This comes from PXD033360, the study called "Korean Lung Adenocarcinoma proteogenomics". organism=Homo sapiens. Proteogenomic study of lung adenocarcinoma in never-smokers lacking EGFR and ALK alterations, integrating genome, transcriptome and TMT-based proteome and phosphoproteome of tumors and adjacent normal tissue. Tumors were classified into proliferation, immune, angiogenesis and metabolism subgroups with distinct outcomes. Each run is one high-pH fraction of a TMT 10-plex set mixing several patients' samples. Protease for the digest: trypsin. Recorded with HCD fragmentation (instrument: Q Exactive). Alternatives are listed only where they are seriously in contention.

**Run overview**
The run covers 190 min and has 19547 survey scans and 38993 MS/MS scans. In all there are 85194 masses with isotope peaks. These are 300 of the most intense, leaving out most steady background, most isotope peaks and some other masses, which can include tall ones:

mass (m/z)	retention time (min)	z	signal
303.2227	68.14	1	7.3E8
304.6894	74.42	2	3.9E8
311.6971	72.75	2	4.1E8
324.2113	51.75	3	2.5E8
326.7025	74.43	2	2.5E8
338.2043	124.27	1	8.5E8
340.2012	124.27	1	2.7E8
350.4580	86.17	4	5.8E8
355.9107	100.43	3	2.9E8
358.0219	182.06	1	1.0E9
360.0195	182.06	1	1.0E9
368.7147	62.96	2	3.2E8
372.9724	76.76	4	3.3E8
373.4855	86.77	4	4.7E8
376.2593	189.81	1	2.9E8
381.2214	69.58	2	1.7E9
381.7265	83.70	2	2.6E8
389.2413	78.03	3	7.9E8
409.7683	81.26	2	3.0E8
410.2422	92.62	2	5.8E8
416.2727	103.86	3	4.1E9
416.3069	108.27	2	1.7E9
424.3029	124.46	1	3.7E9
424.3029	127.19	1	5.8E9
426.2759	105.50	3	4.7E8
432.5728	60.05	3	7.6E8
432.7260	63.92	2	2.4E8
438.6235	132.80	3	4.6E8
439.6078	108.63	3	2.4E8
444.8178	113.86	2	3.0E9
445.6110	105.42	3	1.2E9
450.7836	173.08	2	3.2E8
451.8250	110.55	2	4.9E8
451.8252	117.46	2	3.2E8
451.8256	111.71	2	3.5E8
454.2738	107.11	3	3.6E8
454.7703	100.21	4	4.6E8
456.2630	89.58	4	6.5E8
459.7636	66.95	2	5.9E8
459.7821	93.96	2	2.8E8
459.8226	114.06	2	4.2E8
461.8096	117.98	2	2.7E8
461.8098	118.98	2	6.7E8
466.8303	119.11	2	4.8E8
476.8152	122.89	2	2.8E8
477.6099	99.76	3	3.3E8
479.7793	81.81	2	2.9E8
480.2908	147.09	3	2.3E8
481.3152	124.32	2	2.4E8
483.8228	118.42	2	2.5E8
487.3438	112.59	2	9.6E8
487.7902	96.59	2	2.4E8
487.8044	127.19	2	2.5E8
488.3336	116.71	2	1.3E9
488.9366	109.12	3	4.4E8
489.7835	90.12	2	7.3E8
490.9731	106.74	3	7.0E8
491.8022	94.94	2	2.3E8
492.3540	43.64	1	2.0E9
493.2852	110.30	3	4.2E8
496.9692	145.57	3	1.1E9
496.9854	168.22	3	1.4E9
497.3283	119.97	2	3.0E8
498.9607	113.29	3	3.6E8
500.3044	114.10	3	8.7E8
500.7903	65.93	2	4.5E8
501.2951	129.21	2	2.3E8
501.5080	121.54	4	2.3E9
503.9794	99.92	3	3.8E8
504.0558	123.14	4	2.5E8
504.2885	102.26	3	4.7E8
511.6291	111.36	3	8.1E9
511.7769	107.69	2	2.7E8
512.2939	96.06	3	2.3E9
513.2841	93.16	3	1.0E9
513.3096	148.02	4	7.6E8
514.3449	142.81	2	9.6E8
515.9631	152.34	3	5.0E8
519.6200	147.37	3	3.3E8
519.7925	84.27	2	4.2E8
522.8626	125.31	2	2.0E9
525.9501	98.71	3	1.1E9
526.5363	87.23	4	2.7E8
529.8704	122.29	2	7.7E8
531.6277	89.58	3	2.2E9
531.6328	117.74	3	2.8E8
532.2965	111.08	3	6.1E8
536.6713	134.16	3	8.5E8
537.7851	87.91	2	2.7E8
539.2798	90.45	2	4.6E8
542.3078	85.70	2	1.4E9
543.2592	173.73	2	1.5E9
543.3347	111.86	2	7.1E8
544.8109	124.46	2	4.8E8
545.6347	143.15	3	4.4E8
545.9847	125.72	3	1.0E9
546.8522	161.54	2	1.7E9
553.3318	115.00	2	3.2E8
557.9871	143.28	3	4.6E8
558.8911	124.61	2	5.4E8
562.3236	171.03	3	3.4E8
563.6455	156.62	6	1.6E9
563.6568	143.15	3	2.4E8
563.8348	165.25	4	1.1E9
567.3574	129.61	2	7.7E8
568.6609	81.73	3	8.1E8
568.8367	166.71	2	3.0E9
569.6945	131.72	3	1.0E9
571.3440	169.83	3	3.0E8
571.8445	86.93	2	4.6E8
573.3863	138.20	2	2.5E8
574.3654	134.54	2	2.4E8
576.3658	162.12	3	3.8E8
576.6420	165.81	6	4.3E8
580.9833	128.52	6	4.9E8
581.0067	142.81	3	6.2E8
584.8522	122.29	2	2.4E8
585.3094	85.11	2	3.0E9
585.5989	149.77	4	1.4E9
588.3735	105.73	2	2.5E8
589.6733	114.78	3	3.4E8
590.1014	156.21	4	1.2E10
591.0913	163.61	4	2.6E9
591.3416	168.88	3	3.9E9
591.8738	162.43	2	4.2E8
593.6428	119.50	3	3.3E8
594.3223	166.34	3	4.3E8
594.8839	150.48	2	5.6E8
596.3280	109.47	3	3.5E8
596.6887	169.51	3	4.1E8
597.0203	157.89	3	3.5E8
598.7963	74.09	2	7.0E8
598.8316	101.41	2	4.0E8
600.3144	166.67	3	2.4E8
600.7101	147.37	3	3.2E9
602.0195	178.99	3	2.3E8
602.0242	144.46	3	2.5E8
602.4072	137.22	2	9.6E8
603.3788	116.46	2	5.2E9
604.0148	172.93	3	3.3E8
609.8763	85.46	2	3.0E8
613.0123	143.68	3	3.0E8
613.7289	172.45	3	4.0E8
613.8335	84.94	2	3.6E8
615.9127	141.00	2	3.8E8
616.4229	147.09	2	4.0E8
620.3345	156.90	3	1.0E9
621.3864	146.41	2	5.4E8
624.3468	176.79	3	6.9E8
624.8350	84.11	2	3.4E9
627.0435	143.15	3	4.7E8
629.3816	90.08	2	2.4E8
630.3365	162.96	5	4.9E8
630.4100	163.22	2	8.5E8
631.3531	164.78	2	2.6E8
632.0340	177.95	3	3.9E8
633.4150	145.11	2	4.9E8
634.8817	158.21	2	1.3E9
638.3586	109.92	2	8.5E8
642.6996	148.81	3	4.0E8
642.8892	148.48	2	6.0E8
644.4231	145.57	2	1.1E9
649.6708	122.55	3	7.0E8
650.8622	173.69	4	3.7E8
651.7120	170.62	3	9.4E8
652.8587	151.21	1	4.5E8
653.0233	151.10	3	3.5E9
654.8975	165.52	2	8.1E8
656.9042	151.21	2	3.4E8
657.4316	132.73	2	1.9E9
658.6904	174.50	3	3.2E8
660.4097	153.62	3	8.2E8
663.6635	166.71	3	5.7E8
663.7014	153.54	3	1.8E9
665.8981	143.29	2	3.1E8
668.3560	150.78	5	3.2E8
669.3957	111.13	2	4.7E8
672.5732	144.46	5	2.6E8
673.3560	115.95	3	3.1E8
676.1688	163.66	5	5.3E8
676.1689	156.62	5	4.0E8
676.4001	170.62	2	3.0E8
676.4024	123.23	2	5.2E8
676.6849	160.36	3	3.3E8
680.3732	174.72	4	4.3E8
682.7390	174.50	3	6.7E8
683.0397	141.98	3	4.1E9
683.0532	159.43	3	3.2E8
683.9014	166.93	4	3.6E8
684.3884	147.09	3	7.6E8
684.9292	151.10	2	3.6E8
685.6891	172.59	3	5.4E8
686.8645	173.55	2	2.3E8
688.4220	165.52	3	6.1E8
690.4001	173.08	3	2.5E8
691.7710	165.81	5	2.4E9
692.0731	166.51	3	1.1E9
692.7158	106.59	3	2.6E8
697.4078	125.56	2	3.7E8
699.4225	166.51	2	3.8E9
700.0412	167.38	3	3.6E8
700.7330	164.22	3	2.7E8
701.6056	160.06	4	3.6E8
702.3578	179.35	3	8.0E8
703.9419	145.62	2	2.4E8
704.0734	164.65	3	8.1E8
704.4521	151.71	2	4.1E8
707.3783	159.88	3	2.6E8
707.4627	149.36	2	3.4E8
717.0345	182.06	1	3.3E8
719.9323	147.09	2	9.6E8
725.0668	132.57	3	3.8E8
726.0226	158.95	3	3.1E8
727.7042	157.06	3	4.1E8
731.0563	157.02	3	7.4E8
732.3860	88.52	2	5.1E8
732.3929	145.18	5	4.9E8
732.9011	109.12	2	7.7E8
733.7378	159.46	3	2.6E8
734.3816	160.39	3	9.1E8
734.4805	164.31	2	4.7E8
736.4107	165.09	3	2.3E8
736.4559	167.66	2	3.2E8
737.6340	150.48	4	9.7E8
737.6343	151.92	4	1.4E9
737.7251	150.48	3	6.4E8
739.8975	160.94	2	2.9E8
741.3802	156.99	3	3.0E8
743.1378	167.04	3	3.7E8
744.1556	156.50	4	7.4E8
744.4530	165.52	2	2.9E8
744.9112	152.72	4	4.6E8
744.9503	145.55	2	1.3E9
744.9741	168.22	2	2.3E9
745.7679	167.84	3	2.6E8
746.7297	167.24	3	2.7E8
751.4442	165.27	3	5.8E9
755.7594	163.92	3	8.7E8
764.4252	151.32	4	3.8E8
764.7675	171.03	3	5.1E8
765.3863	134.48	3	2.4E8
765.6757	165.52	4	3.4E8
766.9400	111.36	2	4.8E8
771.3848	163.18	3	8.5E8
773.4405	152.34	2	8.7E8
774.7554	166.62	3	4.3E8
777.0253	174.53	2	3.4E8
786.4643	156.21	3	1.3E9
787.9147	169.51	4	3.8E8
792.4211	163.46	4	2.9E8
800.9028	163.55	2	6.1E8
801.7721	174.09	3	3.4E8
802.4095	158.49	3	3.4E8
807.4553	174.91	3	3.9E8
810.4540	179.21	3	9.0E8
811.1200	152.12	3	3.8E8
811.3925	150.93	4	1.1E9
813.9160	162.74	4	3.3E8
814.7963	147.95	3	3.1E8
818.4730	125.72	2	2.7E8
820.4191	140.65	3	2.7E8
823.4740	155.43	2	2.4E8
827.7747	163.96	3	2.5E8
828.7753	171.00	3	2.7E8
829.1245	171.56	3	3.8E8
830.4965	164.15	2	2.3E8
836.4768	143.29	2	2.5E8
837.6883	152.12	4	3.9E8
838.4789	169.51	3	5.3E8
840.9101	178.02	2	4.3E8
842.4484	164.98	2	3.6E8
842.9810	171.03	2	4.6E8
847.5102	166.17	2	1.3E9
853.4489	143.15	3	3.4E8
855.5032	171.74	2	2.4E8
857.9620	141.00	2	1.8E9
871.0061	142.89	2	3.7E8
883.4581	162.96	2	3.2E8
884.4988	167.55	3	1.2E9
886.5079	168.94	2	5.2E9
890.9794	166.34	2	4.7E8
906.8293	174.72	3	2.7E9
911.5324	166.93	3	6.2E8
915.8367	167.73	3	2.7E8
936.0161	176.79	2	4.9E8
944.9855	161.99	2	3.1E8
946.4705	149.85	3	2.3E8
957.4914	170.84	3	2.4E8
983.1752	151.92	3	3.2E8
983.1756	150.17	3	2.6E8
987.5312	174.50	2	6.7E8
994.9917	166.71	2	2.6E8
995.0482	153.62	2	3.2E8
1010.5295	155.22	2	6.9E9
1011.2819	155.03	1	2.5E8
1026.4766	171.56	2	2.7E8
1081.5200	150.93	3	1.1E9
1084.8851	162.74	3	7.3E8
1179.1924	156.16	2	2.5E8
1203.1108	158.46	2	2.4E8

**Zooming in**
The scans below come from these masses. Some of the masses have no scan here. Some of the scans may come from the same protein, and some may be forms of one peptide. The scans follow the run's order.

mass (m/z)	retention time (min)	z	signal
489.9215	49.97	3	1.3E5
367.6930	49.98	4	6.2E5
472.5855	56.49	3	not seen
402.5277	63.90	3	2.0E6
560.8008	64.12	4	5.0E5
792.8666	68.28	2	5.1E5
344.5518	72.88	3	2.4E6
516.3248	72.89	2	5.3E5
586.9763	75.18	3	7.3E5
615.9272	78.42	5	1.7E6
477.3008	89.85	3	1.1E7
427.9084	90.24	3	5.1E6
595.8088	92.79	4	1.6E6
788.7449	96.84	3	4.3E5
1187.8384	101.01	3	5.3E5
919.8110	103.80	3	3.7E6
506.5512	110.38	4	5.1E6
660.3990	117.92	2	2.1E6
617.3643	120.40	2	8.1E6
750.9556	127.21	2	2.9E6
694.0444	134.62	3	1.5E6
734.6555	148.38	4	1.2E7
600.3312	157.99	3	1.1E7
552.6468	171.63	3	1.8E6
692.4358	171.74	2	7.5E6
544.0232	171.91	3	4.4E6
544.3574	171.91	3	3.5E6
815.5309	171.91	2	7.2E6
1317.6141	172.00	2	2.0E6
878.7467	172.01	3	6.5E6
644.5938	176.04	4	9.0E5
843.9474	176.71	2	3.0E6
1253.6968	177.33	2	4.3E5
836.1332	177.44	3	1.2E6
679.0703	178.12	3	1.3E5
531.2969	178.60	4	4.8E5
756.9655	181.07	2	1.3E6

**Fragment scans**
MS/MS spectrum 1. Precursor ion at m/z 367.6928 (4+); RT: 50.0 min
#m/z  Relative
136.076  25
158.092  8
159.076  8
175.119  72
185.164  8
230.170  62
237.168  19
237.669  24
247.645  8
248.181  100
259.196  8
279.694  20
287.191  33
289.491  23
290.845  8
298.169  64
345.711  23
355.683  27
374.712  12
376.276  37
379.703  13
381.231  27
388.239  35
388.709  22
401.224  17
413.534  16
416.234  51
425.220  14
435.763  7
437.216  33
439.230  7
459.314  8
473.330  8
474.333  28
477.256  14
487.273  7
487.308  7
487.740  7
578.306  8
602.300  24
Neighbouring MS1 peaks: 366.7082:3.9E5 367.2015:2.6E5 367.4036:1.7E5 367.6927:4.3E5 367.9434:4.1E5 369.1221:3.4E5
Best match: (+229.16)-GEADRDTYRR
Match confidence: very strong, 99%
Next best: none found
Protein: Small ribosomal subunit protein eS10 (RPS10, P46783)
Annotated peaks: 175.119 y1; 247.645 y3++; 298.169 y4++; 355.683 y5++; 289.491 y6+++; 287.191 b1; 416.234 b2; 487.273 b3; 602.300 b4; 379.703 b5++; 437.216 b6++; 487.740 b7++; 158.092 y1-NH3; 477.256 y3-NH3; 578.306 y4-NH3; 425.220 y6-NH3++; 259.196 a1; 388.239 a2; 136.076 imm Y; 230.170 intact tag

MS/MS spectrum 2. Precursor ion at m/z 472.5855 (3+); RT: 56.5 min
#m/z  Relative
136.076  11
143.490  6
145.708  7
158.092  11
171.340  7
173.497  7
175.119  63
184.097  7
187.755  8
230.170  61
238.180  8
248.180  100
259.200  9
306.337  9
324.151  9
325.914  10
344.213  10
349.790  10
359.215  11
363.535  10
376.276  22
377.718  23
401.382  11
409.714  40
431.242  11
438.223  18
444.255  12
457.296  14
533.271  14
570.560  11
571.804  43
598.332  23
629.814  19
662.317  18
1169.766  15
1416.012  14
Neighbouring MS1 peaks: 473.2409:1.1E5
Best match: (+229.16)-ESSERGPPTAR
Match confidence: strong, 95%
Next best: none found
Protein: Microtubule-associated serine/threonine-protein kinase 4 (MAST4, O15021)
Annotated peaks: 175.119 y1; 444.255 y4; 598.332 y6; 377.718 y7++; 359.215 b1; 533.271 b3; 662.317 b4; 409.714 b5++; 438.223 b6++; 158.092 y1-NH3; 230.170 intact tag

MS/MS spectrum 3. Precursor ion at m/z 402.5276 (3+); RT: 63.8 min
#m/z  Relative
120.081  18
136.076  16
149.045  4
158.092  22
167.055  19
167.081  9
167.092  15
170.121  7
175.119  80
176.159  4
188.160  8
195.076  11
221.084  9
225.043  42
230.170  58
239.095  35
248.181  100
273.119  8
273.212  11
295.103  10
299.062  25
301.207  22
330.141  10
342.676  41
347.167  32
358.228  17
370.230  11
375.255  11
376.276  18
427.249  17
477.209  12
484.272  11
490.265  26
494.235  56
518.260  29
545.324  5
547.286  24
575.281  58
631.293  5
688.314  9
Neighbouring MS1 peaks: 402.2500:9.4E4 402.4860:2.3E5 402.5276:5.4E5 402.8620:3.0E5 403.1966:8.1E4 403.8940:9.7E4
Best match: (+229.16)-AGC(+57.02)GHFGDR
Match confidence: very strong, 99%
Next best: none found
Protein: Protein TANC1 (TANC1, Q9C0D5)
Annotated peaks: 175.119 y1; 347.167 y3; 494.235 y4; 631.293 y5; 688.314 y6; 301.207 b1; 358.228 b2; 518.260 b3; 575.281 b4; 158.092 y1-NH3; 273.119 y2-NH3; 330.141 y3-NH3; 477.209 y4-NH3; 273.212 a1; 490.265 a3; 547.286 a4; 120.081 imm F; 230.170 intact tag

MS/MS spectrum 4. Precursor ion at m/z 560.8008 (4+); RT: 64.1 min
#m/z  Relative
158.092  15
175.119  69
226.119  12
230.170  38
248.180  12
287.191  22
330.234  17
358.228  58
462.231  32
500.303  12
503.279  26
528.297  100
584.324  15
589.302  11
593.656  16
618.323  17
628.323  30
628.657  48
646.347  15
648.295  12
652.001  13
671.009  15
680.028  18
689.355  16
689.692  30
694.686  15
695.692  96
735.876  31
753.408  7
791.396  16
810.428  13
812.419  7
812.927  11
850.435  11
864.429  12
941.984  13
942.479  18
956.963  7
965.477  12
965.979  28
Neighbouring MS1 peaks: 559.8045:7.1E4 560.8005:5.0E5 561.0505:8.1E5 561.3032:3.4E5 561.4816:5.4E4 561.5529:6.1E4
Best match: (+229.16)-GAP(+15.99)GPQGPRGDK(+229.16)GETGER
Match confidence: moderate, 75%
Next best: none found
Protein: Collagen alpha-1(III) chain (COL3A1, P02461), if the peptide is right
Annotated peaks: 175.119 y1; 462.231 y4; 648.295 y6; 503.279 y7++; 589.302 y9++; 941.984 y16++; 628.323 y16+++; 652.001 y17+++; 287.191 b1; 358.228 b2; 528.297 b4; 753.408 b6; 810.428 b7; 618.323 b11++; 593.656 b14+++; 646.347 b16+++; 689.355 b17+++; 158.092 y1-NH3; 735.876 y12-NH3++; 330.234 a2; 500.303 a4; 226.119 internal PQ; 230.170 intact tag; 628.657 y16+++ iso1; 689.692 b17+++ iso1; 942.479 y16++ iso1

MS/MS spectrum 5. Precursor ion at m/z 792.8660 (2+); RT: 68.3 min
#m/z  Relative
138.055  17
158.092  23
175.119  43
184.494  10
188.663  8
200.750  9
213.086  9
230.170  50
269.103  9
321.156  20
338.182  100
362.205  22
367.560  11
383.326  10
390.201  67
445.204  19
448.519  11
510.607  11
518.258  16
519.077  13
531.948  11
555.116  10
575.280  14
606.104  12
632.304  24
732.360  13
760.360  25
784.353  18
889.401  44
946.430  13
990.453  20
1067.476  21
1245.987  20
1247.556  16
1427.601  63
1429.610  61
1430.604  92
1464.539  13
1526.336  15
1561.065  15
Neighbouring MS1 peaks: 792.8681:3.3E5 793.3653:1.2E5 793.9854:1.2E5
Best match: (+229.16)-C(+57.02)QGGQETQEYR
Match confidence: very strong, 99%
Next best: none found
Protein: Leukocyte immunoglobulin-like receptor subfamily B member 1 (LILRB1, Q8NHL6)
Annotated peaks: 175.119 y1; 338.182 y2; 1067.476 y9; 390.201 b1; 518.258 b2; 575.280 b3; 632.304 b4; 760.360 b5; 889.401 b6; 990.453 b7; 1247.556 b9; 158.092 y1-NH3; 321.156 y2-NH3; 362.205 a1; 732.360 a5; 784.353 p-NH3++; 230.170 intact tag

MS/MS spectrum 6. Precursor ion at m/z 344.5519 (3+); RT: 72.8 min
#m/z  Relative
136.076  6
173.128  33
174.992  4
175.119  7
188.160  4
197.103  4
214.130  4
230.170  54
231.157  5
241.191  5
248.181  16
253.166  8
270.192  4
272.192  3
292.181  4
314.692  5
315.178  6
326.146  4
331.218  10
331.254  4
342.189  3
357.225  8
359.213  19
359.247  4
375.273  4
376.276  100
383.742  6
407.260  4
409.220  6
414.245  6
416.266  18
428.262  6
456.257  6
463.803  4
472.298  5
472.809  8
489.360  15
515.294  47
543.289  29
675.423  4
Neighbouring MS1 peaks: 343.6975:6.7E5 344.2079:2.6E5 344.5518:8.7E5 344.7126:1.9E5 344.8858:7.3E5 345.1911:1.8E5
Best match: SLRGELK(+229.16)
Match confidence: very strong, 99%
Next best: none found
Protein: 5-formyltetrahydrofolate cyclo-ligase (MTHFS, P49914)
Annotated peaks: 376.276 y1; 489.360 y2; 675.423 y4; 416.266 y5++; 472.809 y6++; 357.225 b3; 414.245 b4; 543.289 b5; 359.247 y1-NH3; 407.260 y5-H2O++; 463.803 y6-H2O++; 173.128 a2; 515.294 a5; 214.130 internal RG; 270.192 internal LR; 456.257 internal LRGE; 230.170 intact tag

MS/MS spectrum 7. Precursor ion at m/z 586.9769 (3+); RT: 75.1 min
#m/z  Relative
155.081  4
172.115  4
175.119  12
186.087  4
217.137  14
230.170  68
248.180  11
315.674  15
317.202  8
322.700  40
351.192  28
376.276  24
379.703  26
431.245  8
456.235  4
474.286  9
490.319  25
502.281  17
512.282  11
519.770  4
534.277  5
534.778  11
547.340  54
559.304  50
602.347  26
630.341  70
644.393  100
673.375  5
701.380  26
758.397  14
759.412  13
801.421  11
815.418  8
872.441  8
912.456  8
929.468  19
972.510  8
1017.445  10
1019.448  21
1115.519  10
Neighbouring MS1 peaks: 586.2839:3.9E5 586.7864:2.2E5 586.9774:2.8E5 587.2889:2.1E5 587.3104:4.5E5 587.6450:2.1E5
Best match: (+229.16)-SGGAGAAGGGGADPGNK(+229.16)
Match confidence: very strong, 99%
Next best: none found
Protein: Transcriptional repressor protein YY1 (YY1, P25490)
Annotated peaks: 376.276 y1; 490.319 y2; 547.340 y3; 644.393 y4; 322.700 y4++; 317.202 b1; 431.245 b3; 502.281 b4; 559.304 b5; 630.341 b6; 701.380 b7; 758.397 b8; 815.418 b9; 872.441 b10; 929.468 b11; 1115.519 b13; 474.286 a4; 602.347 a6; 155.081 internal PG; 186.087 internal GGA; 230.170 intact tag

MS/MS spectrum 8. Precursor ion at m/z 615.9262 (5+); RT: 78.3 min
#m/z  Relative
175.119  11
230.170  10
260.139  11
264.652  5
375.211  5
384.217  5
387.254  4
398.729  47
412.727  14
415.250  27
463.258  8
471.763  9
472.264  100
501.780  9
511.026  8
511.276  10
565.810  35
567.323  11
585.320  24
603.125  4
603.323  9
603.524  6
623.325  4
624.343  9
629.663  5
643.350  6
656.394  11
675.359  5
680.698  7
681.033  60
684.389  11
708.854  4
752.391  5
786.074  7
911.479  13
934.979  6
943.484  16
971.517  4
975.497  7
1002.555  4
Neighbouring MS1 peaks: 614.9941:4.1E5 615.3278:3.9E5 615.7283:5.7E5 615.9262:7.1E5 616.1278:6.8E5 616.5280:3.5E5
Best match: (+229.16)-GQP(+15.99)GVM(+15.99)GFP(+15.99)GPK(+229.16)GNDGAP(+15.99)GK(+229.16)NGER
Match confidence: very weak, 35%
Next best: none found
Protein: Collagen alpha-1(III) chain (COL3A1, P02461), if the peptide is right
Annotated peaks: 175.119 y1; 1002.555 y7; 501.780 y7++; 565.810 y9++; 623.325 y10++; 708.854 y12++; 624.343 y14+++; 643.350 y15+++; 681.033 y16+++; 415.250 b2; 585.320 b4; 684.389 b5; 511.276 b3-NH3; 971.517 b8-CH4SO; 387.254 a2; 656.394 a5; 603.125 p-CH4SO^5; 230.170 intact tag; 603.323 p-CH4SO^5 iso1; 603.524 p-CH4SO^5 iso2

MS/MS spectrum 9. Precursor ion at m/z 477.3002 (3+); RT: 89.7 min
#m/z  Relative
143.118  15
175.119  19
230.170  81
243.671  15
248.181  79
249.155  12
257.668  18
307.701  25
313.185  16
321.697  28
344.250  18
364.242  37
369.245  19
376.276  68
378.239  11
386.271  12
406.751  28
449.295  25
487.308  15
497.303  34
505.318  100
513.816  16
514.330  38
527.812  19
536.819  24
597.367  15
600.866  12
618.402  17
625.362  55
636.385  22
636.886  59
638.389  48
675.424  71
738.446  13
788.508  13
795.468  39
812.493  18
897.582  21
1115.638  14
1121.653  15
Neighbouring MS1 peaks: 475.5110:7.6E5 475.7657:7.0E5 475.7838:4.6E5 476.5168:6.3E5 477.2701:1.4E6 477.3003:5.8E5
Best match: (+229.16)-RQQLGIEK(+229.16)
Match confidence: very strong, 99%
Next best: none found
Protein: Large ribosomal subunit protein mL44 (MRPL44, Q9H9J2)
Annotated peaks: 376.276 y1; 505.318 y2; 618.402 y3; 675.424 y4; 788.508 y5; 386.271 b1; 514.330 b2; 257.668 b2++; 321.697 b3++; 378.239 b4++; 812.493 b5; 406.751 b5++; 527.812 b7++; 487.308 y2-H2O; 513.816 y7-H2O++; 497.303 b2-NH3; 249.155 b2-NH3++; 625.362 b3-NH3; 313.185 b3-NH3++; 738.446 b4-NH3; 795.468 b5-NH3; 230.170 intact tag

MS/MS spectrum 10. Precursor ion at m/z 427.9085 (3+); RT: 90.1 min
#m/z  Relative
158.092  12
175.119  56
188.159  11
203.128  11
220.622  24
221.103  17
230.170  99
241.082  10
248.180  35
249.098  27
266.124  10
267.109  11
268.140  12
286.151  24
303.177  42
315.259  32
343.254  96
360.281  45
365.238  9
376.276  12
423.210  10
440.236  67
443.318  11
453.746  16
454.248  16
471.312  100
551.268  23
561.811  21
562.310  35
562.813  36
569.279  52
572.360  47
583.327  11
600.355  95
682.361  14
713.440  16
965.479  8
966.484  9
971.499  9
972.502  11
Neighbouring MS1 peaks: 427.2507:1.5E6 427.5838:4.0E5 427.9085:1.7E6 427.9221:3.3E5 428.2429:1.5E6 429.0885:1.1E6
Best match: (+229.16)-IQELEHQR
Match confidence: very strong, 99%
Next best: none found
Protein: Rab GTPase-activating protein 1-like, isoform 10 (RABGAP1L, B7ZAP0)
Annotated peaks: 175.119 y1; 303.177 y2; 440.236 y3; 220.622 y3++; 569.279 y4; 682.361 y5; 343.254 b1; 471.312 b2; 600.355 b3; 713.440 b4; 158.092 y1-NH3; 286.151 y2-NH3; 423.210 y3-NH3; 551.268 y4-H2O; 583.327 b3-NH3; 315.259 a1; 443.318 a2; 572.360 a3; 249.098 internal EH-H2O; 266.124 internal HQ; 267.109 internal EH; 230.170 intact tag

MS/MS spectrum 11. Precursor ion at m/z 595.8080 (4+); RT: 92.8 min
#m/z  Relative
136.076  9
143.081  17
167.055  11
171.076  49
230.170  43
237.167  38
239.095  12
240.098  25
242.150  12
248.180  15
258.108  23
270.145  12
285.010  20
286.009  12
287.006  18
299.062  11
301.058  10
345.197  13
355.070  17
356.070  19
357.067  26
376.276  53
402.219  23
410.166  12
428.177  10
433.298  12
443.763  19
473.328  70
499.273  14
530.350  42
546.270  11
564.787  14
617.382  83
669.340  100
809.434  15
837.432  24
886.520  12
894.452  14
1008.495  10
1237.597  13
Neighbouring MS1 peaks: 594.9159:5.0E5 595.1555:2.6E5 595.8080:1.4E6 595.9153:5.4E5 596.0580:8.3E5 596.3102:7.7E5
Best match: (+229.16)-DGPP(+15.99)GPAGNTGAP(+15.99)GSP(+15.99)GVSGPK(+229.16)
Match confidence: moderate, 70%
Next best: none found
Protein: Collagen alpha-1(III) chain (COL3A1, P02461), if the peptide is right
Annotated peaks: 376.276 y1; 473.328 y2; 237.167 y2++; 530.350 y3; 617.382 y4; 886.520 y7; 443.763 y7++; 345.197 b1; 402.219 b2; 499.273 b3; 669.340 b5; 837.432 b7; 894.452 b8; 1008.495 b9; 1237.597 b12; 809.434 a7; 143.081 internal P(+15.99)G-CO; 171.076 internal P(+15.99)G; 240.098 internal P(+15.99)GS-H2O; 258.108 internal P(+15.99)GS; 270.145 internal P(+15.99)GV; 428.177 internal P(+15.99)GSP(+15.99)G; 230.170 intact tag

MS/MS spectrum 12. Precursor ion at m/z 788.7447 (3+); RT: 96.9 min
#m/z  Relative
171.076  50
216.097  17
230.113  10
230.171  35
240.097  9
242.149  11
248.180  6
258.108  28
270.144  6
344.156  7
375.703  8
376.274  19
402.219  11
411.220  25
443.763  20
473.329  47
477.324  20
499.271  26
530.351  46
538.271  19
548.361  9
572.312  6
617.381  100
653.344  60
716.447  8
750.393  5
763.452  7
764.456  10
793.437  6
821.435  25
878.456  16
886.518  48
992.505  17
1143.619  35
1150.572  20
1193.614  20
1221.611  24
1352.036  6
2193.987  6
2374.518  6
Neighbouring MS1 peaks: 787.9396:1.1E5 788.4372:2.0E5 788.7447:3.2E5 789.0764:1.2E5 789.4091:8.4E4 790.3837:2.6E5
Best match: (+229.16)-DGPPGPAGNTGAP(+15.99)GSP(+15.99)GVSGPK(+229.16)
Match confidence: moderate, 70%
Next best: none found
Protein: Collagen alpha-1(III) chain (COL3A1, P02461), if the peptide is right
Annotated peaks: 376.274 y1; 473.329 y2; 530.351 y3; 617.381 y4; 716.447 y5; 886.518 y7; 443.763 y7++; 1143.619 y10; 572.312 y10++; 402.219 b2; 499.271 b3; 653.344 b5; 750.393 b6; 821.435 b7; 878.456 b8; 992.505 b9; 1150.572 b11; 1221.611 b12; 793.437 a7; 1193.614 a12; 171.076 internal P(+15.99)G; 216.097 internal NT; 230.113 internal TGA; 240.097 internal P(+15.99)GS-H2O; 258.108 internal P(+15.99)GS; 270.144 internal P(+15.99)GV; 344.156 internal AGNT; 230.171 intact tag

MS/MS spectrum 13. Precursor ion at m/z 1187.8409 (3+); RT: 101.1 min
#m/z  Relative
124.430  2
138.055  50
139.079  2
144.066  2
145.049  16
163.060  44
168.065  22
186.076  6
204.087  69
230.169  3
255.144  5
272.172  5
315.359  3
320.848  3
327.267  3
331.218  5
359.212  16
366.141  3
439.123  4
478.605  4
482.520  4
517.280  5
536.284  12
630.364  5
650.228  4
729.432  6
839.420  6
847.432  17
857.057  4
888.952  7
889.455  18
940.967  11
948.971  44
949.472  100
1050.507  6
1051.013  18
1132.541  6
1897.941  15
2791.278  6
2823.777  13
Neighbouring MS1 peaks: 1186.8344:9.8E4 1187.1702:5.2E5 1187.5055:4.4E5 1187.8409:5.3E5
Best match: not identified

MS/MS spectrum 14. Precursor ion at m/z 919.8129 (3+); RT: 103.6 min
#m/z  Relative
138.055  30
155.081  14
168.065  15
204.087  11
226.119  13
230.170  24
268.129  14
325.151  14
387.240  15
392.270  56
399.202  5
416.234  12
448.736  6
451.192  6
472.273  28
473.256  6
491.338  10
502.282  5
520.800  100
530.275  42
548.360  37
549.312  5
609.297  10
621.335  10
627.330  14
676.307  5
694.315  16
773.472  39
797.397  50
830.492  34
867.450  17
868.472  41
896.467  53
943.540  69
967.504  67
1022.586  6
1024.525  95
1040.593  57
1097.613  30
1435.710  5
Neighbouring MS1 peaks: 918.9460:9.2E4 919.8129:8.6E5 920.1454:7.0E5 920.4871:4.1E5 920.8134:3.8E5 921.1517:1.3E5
Best match: not identified

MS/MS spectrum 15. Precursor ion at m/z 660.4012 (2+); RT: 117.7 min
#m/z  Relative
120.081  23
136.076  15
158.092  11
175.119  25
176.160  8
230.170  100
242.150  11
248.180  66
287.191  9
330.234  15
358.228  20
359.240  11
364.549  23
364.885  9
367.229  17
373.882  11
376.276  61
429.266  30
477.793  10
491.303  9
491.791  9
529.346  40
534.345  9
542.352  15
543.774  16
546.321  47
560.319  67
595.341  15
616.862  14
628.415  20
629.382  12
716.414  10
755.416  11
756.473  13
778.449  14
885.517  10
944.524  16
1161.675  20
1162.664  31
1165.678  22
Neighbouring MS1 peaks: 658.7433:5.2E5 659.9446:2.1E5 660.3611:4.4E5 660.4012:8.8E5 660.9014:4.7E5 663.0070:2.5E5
Best match: (+229.16)-GAALSSLDK(+229.16)
Match confidence: very strong, 99%
Next best: none found
Protein: Protein TANC1 (TANC1, Q9C0D5)
Annotated peaks: 376.276 y1; 491.303 y2; 778.449 y5; 287.191 b1; 358.228 b2; 429.266 b3; 542.352 b4; 629.382 b5; 716.414 b6; 944.524 b8; 330.234 a2; 230.170 intact tag

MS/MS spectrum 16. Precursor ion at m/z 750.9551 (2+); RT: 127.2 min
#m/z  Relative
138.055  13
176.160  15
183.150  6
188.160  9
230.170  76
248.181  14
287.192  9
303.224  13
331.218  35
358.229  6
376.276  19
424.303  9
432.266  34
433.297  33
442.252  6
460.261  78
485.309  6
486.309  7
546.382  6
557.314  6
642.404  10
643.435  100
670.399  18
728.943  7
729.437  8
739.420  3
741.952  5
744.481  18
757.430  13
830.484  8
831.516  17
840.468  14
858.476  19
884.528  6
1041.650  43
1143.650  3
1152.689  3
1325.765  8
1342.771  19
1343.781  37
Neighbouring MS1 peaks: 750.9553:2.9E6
Best match: (+229.16)-TEPLSTPLGK(+229.16)
Match confidence: very strong, 99%
Next best: none found
Protein: V-set and immunoglobulin domain-containing protein 2 (VSIG2, Q96IQ7)
Annotated peaks: 376.276 y1; 433.297 y2; 546.382 y3; 643.435 y4; 744.481 y5; 831.516 y6; 1041.650 y8; 331.218 b1; 460.261 b2; 557.314 b3; 670.399 b4; 757.430 b5; 858.476 b6; 1152.689 y9-H2O; 442.252 b2-H2O; 739.420 b5-H2O; 840.468 b6-H2O; 303.224 a1; 432.266 a2; 642.404 a4; 729.437 a5; 830.484 a6; 741.952 p-H2O++; 230.170 intact tag

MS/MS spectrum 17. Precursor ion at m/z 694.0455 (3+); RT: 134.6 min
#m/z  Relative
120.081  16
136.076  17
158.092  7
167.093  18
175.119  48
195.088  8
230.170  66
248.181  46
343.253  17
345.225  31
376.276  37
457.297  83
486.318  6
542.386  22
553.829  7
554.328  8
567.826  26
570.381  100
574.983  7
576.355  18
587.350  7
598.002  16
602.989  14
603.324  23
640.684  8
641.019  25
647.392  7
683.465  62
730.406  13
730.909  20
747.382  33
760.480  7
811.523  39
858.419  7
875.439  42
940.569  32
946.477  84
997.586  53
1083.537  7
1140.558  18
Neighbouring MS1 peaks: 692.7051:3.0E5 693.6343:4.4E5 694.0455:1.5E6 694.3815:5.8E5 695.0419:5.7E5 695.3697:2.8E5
Best match: (+229.16)-LNILQEGHAQC(+57.02)LEAVR
Match confidence: very strong, 99%
Next best: none found
Protein: Ankyrin repeat domain-containing protein 54 (ANKRD54, Q6NXT1)
Annotated peaks: 175.119 y1; 345.225 y3; 587.350 y5; 747.382 y6; 875.439 y7; 946.477 y8; 1083.537 y9; 1140.558 y10; 343.253 b1; 457.297 b2; 570.381 b3; 683.465 b4; 811.523 b5; 940.569 b6; 997.586 b7; 567.826 b8++; 158.092 y1-NH3; 858.419 y7-NH3; 542.386 a3; 167.093 internal GH-CO; 195.088 internal GH; 230.170 intact tag

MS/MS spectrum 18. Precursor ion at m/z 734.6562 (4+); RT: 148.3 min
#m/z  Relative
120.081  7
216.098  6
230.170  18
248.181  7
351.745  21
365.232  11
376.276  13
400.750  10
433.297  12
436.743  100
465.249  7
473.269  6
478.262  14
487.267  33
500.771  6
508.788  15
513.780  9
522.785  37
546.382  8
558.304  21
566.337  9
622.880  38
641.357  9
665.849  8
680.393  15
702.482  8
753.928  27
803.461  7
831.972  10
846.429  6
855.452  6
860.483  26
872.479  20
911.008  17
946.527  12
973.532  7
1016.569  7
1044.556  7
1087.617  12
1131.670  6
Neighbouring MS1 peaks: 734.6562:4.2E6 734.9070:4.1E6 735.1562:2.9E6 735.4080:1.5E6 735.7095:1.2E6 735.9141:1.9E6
Best match: (+229.16)-RGTGGVDTAATGGVFDISNLDRLGK(+229.16)
Match confidence: very strong, 99%
Next best: none found
Protein: Creatine kinase U-type, mitochondrial (CKMT1A, P12532)
Annotated peaks: 376.276 y1; 433.297 y2; 546.382 y3; 702.482 y4; 351.745 y4++; 1131.670 y8; 566.337 y8++; 622.880 y9++; 680.393 y10++; 753.928 y11++; 803.461 y12++; 831.972 y13++; 860.483 y14++; 911.008 y15++; 946.527 y16++; 872.479 b7; 436.743 b7++; 973.532 b8; 487.267 b8++; 1044.556 b9; 522.785 b9++; 558.304 b10++; 665.849 b13++; 846.429 b16++; 641.357 b5-NH3; 855.452 b7-NH3; 478.262 b8-H2O++; 513.780 b9-H2O++; 1016.569 a9; 216.098 internal GTG; 120.081 imm F; 230.170 intact tag

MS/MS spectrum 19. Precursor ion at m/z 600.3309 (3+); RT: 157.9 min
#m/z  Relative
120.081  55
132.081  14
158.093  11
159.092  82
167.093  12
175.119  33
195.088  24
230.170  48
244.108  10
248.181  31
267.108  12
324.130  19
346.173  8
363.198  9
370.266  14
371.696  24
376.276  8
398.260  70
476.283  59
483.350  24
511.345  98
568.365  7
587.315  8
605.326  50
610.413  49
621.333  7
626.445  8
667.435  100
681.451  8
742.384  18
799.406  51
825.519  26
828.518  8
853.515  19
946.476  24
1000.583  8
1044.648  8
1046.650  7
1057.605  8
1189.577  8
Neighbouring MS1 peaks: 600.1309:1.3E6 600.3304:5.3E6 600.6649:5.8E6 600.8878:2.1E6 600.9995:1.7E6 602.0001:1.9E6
Best match: (+229.16)-PALVGWFGHELSTR
Match confidence: very strong, 99%
Next best: none found
Protein: Kynureninase (KYNU, Q16719)
Annotated peaks: 175.119 y1; 363.198 y3; 476.283 y4; 605.326 y5; 742.384 y6; 371.696 y6++; 799.406 y7; 946.476 y8; 1189.577 y10; 398.260 b2; 511.345 b3; 610.413 b4; 667.435 b5; 853.515 b6; 1000.583 b7; 1057.605 b8; 158.093 y1-NH3; 346.173 y3-NH3; 587.315 y5-H2O; 370.266 a2; 483.350 a3; 825.519 a6; 167.093 internal GH-CO; 195.088 internal GH; 244.108 internal GW; 267.108 internal HE; 324.130 internal GHE; 120.081 imm F; 159.092 imm W; 230.170 intact tag

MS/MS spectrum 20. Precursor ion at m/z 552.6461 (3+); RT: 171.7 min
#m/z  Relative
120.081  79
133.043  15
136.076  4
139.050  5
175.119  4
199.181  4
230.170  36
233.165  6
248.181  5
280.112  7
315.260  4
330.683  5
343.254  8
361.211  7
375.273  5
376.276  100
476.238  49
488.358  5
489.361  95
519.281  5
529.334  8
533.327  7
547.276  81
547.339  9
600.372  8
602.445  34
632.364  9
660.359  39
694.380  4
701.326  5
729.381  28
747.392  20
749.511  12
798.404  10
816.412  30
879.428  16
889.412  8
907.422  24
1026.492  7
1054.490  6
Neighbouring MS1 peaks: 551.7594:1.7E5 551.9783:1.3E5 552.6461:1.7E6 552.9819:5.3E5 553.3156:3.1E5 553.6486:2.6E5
Best match: (+229.16)-MDALSC(+57.02)FLIK(+229.16)
Match confidence: very strong, 99%
Next best: none found
Protein: Protein TANC1 (TANC1, Q9C0D5)
Annotated peaks: 376.276 y1; 489.361 y2; 602.445 y3; 749.511 y4; 361.211 b1; 476.238 b2; 547.276 b3; 660.359 b4; 747.392 b5; 907.422 b6; 1054.490 b7; 729.381 b5-H2O; 889.412 b6-H2O; 519.281 a3; 632.364 a4; 879.428 a6; 1026.492 a7; 120.081 imm F; 133.043 imm C(cam); 230.170 intact tag

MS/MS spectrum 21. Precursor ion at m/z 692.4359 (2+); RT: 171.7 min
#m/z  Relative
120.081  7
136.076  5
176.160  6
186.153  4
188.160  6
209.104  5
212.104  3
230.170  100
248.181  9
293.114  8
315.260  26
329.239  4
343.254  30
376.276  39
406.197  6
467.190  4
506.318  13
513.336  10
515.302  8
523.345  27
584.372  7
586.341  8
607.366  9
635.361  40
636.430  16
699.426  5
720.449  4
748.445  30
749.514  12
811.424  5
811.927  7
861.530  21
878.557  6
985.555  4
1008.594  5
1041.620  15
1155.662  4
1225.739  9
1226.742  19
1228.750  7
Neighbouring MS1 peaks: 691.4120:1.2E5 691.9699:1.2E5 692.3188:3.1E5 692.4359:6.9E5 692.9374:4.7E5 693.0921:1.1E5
Best match: (+229.16)-IYELLFK(+229.16)
Match confidence: very strong, 99%
Next best: none found
Protein: Small ribosomal subunit protein eS10 (RPS10, P46783)
Annotated peaks: 376.276 y1; 523.345 y2; 636.430 y3; 749.514 y4; 878.557 y5; 1041.620 y6; 343.254 b1; 506.318 b2; 635.361 b3; 748.445 b4; 861.530 b5; 1008.594 b6; 315.260 a1; 607.366 a3; 720.449 a4; 293.114 internal YE; 406.197 internal YEL; 120.081 imm F; 136.076 imm Y; 230.170 intact tag

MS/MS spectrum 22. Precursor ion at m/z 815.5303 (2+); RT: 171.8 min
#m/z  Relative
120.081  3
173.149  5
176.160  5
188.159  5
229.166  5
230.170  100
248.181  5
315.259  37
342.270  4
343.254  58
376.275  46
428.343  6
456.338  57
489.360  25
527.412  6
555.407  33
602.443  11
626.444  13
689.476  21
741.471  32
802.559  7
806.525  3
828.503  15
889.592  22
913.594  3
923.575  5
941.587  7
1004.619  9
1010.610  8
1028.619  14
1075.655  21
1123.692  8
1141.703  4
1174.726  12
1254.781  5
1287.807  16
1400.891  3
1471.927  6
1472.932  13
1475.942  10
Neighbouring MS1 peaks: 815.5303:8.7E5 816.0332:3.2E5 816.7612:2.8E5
Best match: (+229.16)-ILVADSLSLLK(+229.16)
Match confidence: very strong, 99%
Next best: none found
Protein: Vacuolar protein sorting-associated protein 41 homolog (VPS41, P49754)
Annotated peaks: 376.275 y1; 489.360 y2; 602.443 y3; 689.476 y4; 802.559 y5; 889.592 y6; 1004.619 y7; 1075.655 y8; 1174.726 y9; 1287.807 y10; 343.254 b1; 456.338 b2; 555.407 b3; 626.444 b4; 741.471 b5; 828.503 b6; 941.587 b7; 1028.619 b8; 1141.703 b9; 1254.781 b10; 923.575 b7-H2O; 1010.610 b8-H2O; 1123.692 b9-H2O; 315.259 a1; 428.343 a2; 527.412 a3; 913.594 a7; 806.525 p-H2O++; 230.170 intact tag

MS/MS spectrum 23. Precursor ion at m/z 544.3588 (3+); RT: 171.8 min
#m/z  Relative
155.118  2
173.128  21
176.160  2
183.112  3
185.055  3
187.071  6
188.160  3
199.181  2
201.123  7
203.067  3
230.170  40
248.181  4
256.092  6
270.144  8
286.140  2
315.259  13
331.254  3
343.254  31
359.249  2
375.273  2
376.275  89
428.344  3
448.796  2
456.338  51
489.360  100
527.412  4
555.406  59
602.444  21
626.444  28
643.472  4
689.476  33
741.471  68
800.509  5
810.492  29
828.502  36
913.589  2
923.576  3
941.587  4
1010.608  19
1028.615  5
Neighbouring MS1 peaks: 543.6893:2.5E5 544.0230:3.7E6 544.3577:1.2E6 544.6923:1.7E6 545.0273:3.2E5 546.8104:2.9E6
Best match: (+229.16)-ILVADSLSLLK(+229.16) via the M+1 peak
Match confidence: very strong, 99%
Next best: none found
Protein: Vacuolar protein sorting-associated protein 41 homolog (VPS41, P49754)
Annotated peaks: 376.275 y1; 489.360 y2; 602.444 y3; 689.476 y4; 343.254 b1; 456.338 b2; 555.406 b3; 626.444 b4; 741.471 b5; 828.502 b6; 941.587 b7; 1028.615 b8; 359.249 y1-NH3; 810.492 b6-H2O; 923.576 b7-H2O; 1010.608 b8-H2O; 315.259 a1; 428.344 a2; 527.412 a3; 800.509 a6; 913.589 a7; 173.128 internal SL-CO; 183.112 internal SL-H2O; 185.055 internal DS-H2O; 187.071 internal AD; 201.123 internal SL; 203.067 internal DS; 286.140 internal VAD; 230.170 intact tag

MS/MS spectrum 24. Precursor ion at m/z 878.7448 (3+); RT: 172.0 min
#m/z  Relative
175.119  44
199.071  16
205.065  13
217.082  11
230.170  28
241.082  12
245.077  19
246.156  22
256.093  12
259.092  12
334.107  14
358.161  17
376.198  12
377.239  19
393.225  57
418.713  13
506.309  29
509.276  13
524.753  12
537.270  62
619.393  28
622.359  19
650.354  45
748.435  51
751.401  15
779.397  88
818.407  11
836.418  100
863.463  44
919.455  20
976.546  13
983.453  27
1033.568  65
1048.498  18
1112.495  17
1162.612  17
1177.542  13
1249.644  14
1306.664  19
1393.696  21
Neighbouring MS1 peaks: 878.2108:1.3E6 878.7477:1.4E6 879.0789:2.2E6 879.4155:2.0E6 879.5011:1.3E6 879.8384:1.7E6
Best match: (+229.16)-FC(+57.02)LEGM(+15.99)EESGSEGLDELIFAR
Match confidence: very strong, 99%
Next best: none found
Protein: Cytosolic non-specific dipeptidase (CNDP2, Q96KP4)
Annotated peaks: 175.119 y1; 246.156 y2; 393.225 y3; 506.309 y4; 619.393 y5; 748.435 y6; 863.463 y7; 976.546 y8; 1033.568 y9; 1162.612 y10; 1249.644 y11; 1306.664 y12; 1393.696 y13; 377.239 b1; 537.270 b2; 650.354 b3; 779.397 b4; 836.418 b5; 983.453 b6; 1112.495 b7; 376.198 y3-NH3; 818.407 b5-H2O; 919.455 b6-CH4SO; 1048.498 b7-CH4SO; 1177.542 b8-CH4SO; 509.276 a2; 622.359 a3; 751.401 a4; 199.071 internal ES-H2O; 205.065 internal GM(+15.99); 217.082 internal ES; 241.082 internal EE-H2O; 245.077 internal DE; 259.092 internal EE; 334.107 internal EGM(+15.99); 358.161 internal LDE; 230.170 intact tag

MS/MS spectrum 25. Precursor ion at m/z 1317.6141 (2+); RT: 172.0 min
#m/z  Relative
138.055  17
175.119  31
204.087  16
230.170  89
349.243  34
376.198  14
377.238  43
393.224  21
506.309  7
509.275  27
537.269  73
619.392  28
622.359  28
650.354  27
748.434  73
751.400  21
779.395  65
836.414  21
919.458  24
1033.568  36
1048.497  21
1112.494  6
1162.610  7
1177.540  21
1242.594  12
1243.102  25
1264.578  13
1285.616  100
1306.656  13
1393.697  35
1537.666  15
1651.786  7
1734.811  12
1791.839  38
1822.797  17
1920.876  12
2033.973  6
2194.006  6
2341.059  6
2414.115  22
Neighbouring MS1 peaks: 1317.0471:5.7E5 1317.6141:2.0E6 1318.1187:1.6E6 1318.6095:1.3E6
Same neutral mass as scan 24, at another charge and at about the same time. The peaks in common include that scan's y3, y4, y5, y6, y9, y10, y12 and y13.
Best match: (+229.16)-FC(+57.02)LEGM(+15.99)EESGSEGLDELIFAR
Match confidence: very strong, 99%
Next best: none found
Protein: Cytosolic non-specific dipeptidase (CNDP2, Q96KP4)
Annotated peaks: 175.119 y1; 393.224 y3; 506.309 y4; 619.392 y5; 748.434 y6; 1033.568 y9; 1162.610 y10; 1306.656 y12; 1393.697 y13; 1651.786 y15; 377.238 b1; 537.269 b2; 650.354 b3; 779.395 b4; 836.414 b5; 1112.494 b7; 376.198 y3-NH3; 1734.811 y16-CH4SO; 1791.839 y17-CH4SO; 1920.876 y18-CH4SO; 2033.973 y19-CH4SO; 2194.006 y20-CH4SO; 919.458 b6-CH4SO; 1048.497 b7-CH4SO; 1177.540 b8-CH4SO; 1264.578 b9-CH4SO; 1537.666 b12-CH4SO; 1822.797 b15-CH4SO; 349.243 a1; 509.275 a2; 622.359 a3; 751.400 a4; 1285.616 p-CH4SO++; 230.170 intact tag

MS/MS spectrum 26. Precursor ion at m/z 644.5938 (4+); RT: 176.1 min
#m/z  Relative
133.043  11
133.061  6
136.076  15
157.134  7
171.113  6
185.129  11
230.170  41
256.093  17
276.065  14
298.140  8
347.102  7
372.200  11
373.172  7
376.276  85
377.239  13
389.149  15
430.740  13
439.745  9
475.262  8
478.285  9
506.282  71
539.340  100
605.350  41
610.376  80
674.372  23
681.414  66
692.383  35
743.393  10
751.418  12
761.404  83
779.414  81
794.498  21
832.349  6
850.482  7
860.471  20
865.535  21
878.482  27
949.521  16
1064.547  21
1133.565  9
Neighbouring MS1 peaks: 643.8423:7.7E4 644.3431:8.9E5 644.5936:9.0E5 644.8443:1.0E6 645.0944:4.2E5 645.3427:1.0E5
Best match: (+229.16)-FEVSSVADC(+57.02)LDSAVALAAYK(+229.16) via the M+1 peak
Match confidence: very strong, 99%
Next best: none found
Protein: Peroxisomal acyl-coenzyme A oxidase 3 (ACOX3, O15254)
Annotated peaks: 376.276 y1; 539.340 y2; 610.376 y3; 681.414 y4; 794.498 y5; 865.535 y6; 377.239 b1; 506.282 b2; 605.350 b3; 692.383 b4; 779.414 b5; 878.482 b6; 949.521 b7; 1064.547 b8; 674.372 b4-H2O; 761.404 b5-H2O; 860.471 b6-H2O; 478.285 a2; 751.418 a5; 850.482 a6; 157.134 internal AL-CO; 171.113 internal VA; 185.129 internal AL; 276.065 internal DC(+57.02); 347.102 internal ADC(+57.02); 373.172 internal SVAD; 389.149 internal DC(+57.02)L; 133.043 imm C(cam); 136.076 imm Y; 230.170 intact tag

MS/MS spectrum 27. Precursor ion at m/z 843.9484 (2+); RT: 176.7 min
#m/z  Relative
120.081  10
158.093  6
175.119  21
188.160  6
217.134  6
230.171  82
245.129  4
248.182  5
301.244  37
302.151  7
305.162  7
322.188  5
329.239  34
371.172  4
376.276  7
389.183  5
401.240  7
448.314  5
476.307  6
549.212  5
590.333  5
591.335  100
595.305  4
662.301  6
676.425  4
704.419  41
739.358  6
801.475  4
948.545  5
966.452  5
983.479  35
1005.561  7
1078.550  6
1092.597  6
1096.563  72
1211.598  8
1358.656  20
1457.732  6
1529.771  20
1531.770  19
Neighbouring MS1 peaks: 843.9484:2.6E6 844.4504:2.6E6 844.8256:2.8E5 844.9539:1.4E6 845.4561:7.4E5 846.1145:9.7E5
Best match: (+229.16)-VFDLPFGSC(+57.02)LFR
Match confidence: very strong, 99%
Next best: none found
Protein: BMP-binding endothelial regulator protein (BMPER, Q8N8U9)
Annotated peaks: 175.119 y1; 322.188 y2; 595.305 y4; 739.358 y6; 983.479 y8; 1096.563 y9; 1211.598 y10; 1358.656 y11; 329.239 b1; 476.307 b2; 591.335 b3; 704.419 b4; 801.475 b5; 948.545 b6; 1005.561 b7; 1092.597 b8; 158.093 y1-NH3; 305.162 y2-NH3; 966.452 y8-NH3; 1078.550 y9-H2O; 301.244 a1; 448.314 a2; 676.425 a4; 217.134 internal PF-CO; 245.129 internal PF; 302.151 internal PFG; 389.183 internal PFGS; 549.212 internal PFGSC(+57.02); 662.301 internal PFGSC(+57.02)L; 120.081 imm F; 230.171 intact tag

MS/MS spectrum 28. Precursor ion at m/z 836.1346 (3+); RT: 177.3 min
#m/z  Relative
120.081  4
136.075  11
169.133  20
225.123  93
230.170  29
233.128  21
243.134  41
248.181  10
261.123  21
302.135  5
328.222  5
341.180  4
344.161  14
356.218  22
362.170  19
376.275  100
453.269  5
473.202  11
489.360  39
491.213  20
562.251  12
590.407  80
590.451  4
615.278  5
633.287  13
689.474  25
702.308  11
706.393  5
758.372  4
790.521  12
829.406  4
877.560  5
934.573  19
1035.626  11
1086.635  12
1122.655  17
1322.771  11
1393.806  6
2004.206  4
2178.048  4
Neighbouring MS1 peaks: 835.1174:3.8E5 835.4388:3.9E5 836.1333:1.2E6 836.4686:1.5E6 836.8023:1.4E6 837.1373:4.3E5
Best match: (+42.01)-SLLPVPYTEAASLSTGSTVTIK(+229.16)
Match confidence: very strong, 99%
Next best: none found
Protein: Galectin-10 (CLC, Q05315)
Annotated peaks: 376.275 y1; 489.360 y2; 590.407 y3; 689.474 y4; 790.521 y5; 877.560 y6; 934.573 y7; 1035.626 y8; 1122.655 y9; 1322.771 y11; 1393.806 y12; 243.134 b2; 356.218 b3; 453.269 b4; 225.123 b2-H2O; 328.222 a3; 233.128 internal PY-CO; 261.123 internal PY; 302.135 internal TEA; 344.161 internal PYT-H2O; 362.170 internal PYT; 491.213 internal PYTE; 562.251 internal PYTEA; 633.287 internal PYTEAA; 136.075 imm Y; 230.170 intact tag

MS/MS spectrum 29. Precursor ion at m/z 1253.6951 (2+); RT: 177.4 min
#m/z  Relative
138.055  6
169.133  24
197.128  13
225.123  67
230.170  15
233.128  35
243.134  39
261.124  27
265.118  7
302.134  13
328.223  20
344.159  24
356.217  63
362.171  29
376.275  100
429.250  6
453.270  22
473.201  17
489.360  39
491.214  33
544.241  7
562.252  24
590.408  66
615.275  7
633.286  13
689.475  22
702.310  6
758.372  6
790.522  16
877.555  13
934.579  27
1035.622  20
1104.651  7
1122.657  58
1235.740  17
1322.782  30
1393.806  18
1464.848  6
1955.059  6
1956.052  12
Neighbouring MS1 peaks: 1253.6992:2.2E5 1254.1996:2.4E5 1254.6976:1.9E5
Same neutral mass as scan 28, at another charge and at about the same time. The peaks in common include that scan's y4, y5, y6, y7, y8, y9, y11 and y12.
Best match: (+42.01)-SLLPVPYTEAASLSTGSTVTIK(+229.16)
Match confidence: very strong, 99%
Next best: none found
Protein: Galectin-10 (CLC, Q05315)
Annotated peaks: 376.275 y1; 489.360 y2; 590.408 y3; 689.475 y4; 790.522 y5; 877.555 y6; 934.579 y7; 1035.622 y8; 1122.657 y9; 1235.740 y10; 1322.782 y11; 1393.806 y12; 1464.848 y13; 1955.059 y17; 243.134 b2; 356.217 b3; 453.270 b4; 1104.651 y9-H2O; 225.123 b2-H2O; 328.223 a3; 169.133 internal PV-CO; 197.128 internal PV; 233.128 internal PY-CO; 261.124 internal PY; 265.118 internal YT; 302.134 internal TEA; 344.159 internal PYT-H2O; 362.171 internal PYT; 491.214 internal PYTE; 562.252 internal PYTEA; 633.286 internal PYTEAA; 230.170 intact tag; 1956.052 y17 iso1

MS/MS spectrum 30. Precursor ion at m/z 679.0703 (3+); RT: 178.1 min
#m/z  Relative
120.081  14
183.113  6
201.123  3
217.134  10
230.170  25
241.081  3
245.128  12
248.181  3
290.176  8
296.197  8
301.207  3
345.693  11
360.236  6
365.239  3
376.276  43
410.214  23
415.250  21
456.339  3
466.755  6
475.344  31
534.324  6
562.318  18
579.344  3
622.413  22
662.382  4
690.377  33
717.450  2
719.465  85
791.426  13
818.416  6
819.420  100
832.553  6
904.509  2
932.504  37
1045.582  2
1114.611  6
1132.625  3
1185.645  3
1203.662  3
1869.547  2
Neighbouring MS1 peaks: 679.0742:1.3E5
Best match: (+229.16)-ANFQEIISALPFVK(+229.16)
Match confidence: very strong, 99%
Next best: none found
Protein: Protein TANC1 (TANC1, Q9C0D5)
Annotated peaks: 376.276 y1; 475.344 y2; 622.413 y3; 719.465 y4; 360.236 y4++; 832.553 y5; 301.207 b1; 415.250 b2; 562.318 b3; 690.377 b4; 819.420 b5; 932.504 b6; 1045.582 b7; 1132.625 b8; 1203.662 b9; 1114.611 b8-H2O; 1185.645 b9-H2O; 534.324 a3; 662.382 a4; 791.426 a5; 904.509 a6; 183.113 internal IS-H2O; 201.123 internal IS; 217.134 internal PF-CO; 245.128 internal PF; 120.081 imm F; 230.170 intact tag

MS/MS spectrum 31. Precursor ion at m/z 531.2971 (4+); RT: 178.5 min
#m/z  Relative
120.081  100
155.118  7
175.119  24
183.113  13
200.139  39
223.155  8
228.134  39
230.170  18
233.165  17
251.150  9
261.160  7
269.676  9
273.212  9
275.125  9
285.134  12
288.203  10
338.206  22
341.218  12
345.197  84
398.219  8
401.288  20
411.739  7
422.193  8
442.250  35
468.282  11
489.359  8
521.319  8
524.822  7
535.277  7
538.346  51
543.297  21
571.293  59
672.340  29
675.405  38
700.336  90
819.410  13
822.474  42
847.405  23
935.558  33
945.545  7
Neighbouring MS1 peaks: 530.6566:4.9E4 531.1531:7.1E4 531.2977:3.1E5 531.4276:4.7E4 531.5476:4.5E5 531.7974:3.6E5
Best match: (+229.16)-DPEEFLNILFHHILR
Match confidence: very strong, 99%
Next best: none found
Protein: Ubiquitin carboxyl-terminal hydrolase CYLD (CYLD, Q9NQC7)
Annotated peaks: 175.119 y1; 288.203 y2; 401.288 y3; 538.346 y4; 269.676 y4++; 675.405 y5; 338.206 y5++; 822.474 y6; 411.739 y6++; 935.558 y7; 468.282 y7++; 524.822 y8++; 345.197 b1; 442.250 b2; 571.293 b3; 700.336 b4; 847.405 b5; 521.319 y4-NH3; 543.297 a3; 672.340 a4; 819.410 a5; 200.139 internal LN-CO; 223.155 internal HI-CO; 228.134 internal LN; 233.165 internal FL-CO; 251.150 internal HI; 261.160 internal FL; 275.125 internal HH; 285.134 internal FH; 341.218 internal LNI; 398.219 internal LFH; 422.193 internal FHH; 535.277 internal LFHH; 120.081 imm F; 230.170 intact tag

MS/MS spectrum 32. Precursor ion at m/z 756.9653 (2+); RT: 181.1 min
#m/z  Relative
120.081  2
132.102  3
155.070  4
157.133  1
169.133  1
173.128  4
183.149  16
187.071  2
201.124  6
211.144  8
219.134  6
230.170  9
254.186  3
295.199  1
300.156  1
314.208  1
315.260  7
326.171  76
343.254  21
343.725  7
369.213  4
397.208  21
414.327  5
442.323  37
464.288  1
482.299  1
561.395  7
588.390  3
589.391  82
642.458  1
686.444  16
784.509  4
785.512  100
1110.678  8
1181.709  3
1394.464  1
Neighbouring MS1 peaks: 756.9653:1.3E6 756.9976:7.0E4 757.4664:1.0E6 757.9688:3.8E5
Best match: (+229.16)-LVFPVPLDALSL
Match confidence: very strong, 99%
Next best: none found
Protein: Isoform B of Caspase-10 (CASP10, Q92851-2) (or a close relative)
Annotated peaks: 132.102 y1; 219.134 y2; 343.254 b1; 442.323 b2; 589.391 b3; 686.444 b4; 785.512 b5; 1110.678 b8; 1181.709 b9; 201.124 y2-H2O; 314.208 y3-H2O; 315.260 a1; 414.327 a2; 561.395 a3; 183.149 internal PL-CO; 187.071 internal DA; 211.144 internal PL; 300.156 internal LDA; 326.171 internal PLD; 397.208 internal PLDA; 120.081 imm F; 230.170 intact tag

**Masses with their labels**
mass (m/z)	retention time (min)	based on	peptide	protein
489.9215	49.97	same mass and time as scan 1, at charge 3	(+229.16)-GEADRDTYRR	RPS10
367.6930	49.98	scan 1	(+229.16)-GEADRDTYRR	RPS10
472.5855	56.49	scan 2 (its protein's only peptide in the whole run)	(+229.16)-ESSERGPPTAR	MAST4 (rests on one peptide)
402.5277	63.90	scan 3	(+229.16)-AGC(+57.02)GHFGDR	TANC1
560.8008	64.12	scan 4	(+229.16)-GAP(+15.99)GPQGPRGDK(+229.16)GETGER (uncertain)	COL3A1, if the peptide is right
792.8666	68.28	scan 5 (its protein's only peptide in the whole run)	(+229.16)-C(+57.02)QGGQETQEYR	LILRB1 (rests on one peptide)
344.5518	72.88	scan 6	SLRGELK(+229.16)	MTHFS
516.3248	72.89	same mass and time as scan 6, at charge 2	SLRGELK(+229.16)	MTHFS
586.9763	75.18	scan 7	(+229.16)-SGGAGAAGGGGADPGNK(+229.16)	YY1
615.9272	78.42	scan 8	(+229.16)-GQP(+15.99)GVM(+15.99)GFP(+15.99)GPK(+229.16)GNDGAP(+15.99)GK(+229.16)NGER (only a guess)	COL3A1, if the peptide is right
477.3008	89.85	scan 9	(+229.16)-RQQLGIEK(+229.16)	MRPL44
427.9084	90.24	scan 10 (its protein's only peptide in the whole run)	(+229.16)-IQELEHQR	RABGAP1L (rests on one peptide)
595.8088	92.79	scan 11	(+229.16)-DGPP(+15.99)GPAGNTGAP(+15.99)GSP(+15.99)GVSGPK(+229.16) (uncertain)	COL3A1, if the peptide is right
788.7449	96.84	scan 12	(+229.16)-DGPPGPAGNTGAP(+15.99)GSP(+15.99)GVSGPK(+229.16) (uncertain)	COL3A1, if the peptide is right
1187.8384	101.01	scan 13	unassigned	-
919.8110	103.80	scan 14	unassigned	-
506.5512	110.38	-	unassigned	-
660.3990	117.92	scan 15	(+229.16)-GAALSSLDK(+229.16)	TANC1
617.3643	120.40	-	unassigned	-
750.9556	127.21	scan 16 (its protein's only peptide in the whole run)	(+229.16)-TEPLSTPLGK(+229.16)	VSIG2 (rests on one peptide)
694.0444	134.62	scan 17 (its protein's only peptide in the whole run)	(+229.16)-LNILQEGHAQC(+57.02)LEAVR	ANKRD54 (rests on one peptide)
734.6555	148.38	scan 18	(+229.16)-RGTGGVDTAATGGVFDISNLDRLGK(+229.16)	CKMT1A
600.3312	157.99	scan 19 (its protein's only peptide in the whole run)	(+229.16)-PALVGWFGHELSTR	KYNU (rests on one peptide)
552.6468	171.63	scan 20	(+229.16)-MDALSC(+57.02)FLIK(+229.16)	TANC1
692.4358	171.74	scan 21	(+229.16)-IYELLFK(+229.16)	RPS10
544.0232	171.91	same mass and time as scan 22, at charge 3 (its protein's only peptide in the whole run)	(+229.16)-ILVADSLSLLK(+229.16)	VPS41 (rests on one peptide)
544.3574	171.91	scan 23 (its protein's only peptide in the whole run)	(+229.16)-ILVADSLSLLK(+229.16) via the M+1 peak	VPS41 (rests on one peptide)
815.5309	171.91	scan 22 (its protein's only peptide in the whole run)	(+229.16)-ILVADSLSLLK(+229.16)	VPS41 (rests on one peptide)
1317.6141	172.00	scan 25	(+229.16)-FC(+57.02)LEGM(+15.99)EESGSEGLDELIFAR	CNDP2
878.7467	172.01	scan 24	(+229.16)-FC(+57.02)LEGM(+15.99)EESGSEGLDELIFAR	CNDP2
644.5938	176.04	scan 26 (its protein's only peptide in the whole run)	(+229.16)-FEVSSVADC(+57.02)LDSAVALAAYK(+229.16) via the M+1 peak	ACOX3 (rests on one peptide)
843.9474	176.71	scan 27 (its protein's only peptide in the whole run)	(+229.16)-VFDLPFGSC(+57.02)LFR	BMPER (rests on one peptide)
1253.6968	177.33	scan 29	(+42.01)-SLLPVPYTEAASLSTGSTVTIK(+229.16)	CLC
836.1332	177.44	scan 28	(+42.01)-SLLPVPYTEAASLSTGSTVTIK(+229.16)	CLC
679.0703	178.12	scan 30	(+229.16)-ANFQEIISALPFVK(+229.16)	TANC1
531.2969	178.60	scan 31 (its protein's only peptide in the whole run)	(+229.16)-DPEEFLNILFHHILR	CYLD (rests on one peptide)
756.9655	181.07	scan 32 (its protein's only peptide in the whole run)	(+229.16)-LVFPVPLDALSL	CASP10 (or a close relative) (rests on one peptide)

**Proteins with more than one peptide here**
- Scans 1 and 21: 2 peptides of Small ribosomal subunit protein eS10 (RPS10, P46783). These scans cover residues 11-17 and 120-129 of its 165 residues.
- Scans 3, 15, 20 and 30: 4 peptides of Protein TANC1 (TANC1, Q9C0D5). These scans cover residues 631-644, 795-804, 1168-1176 and 1592-1600 of its 1861 residues.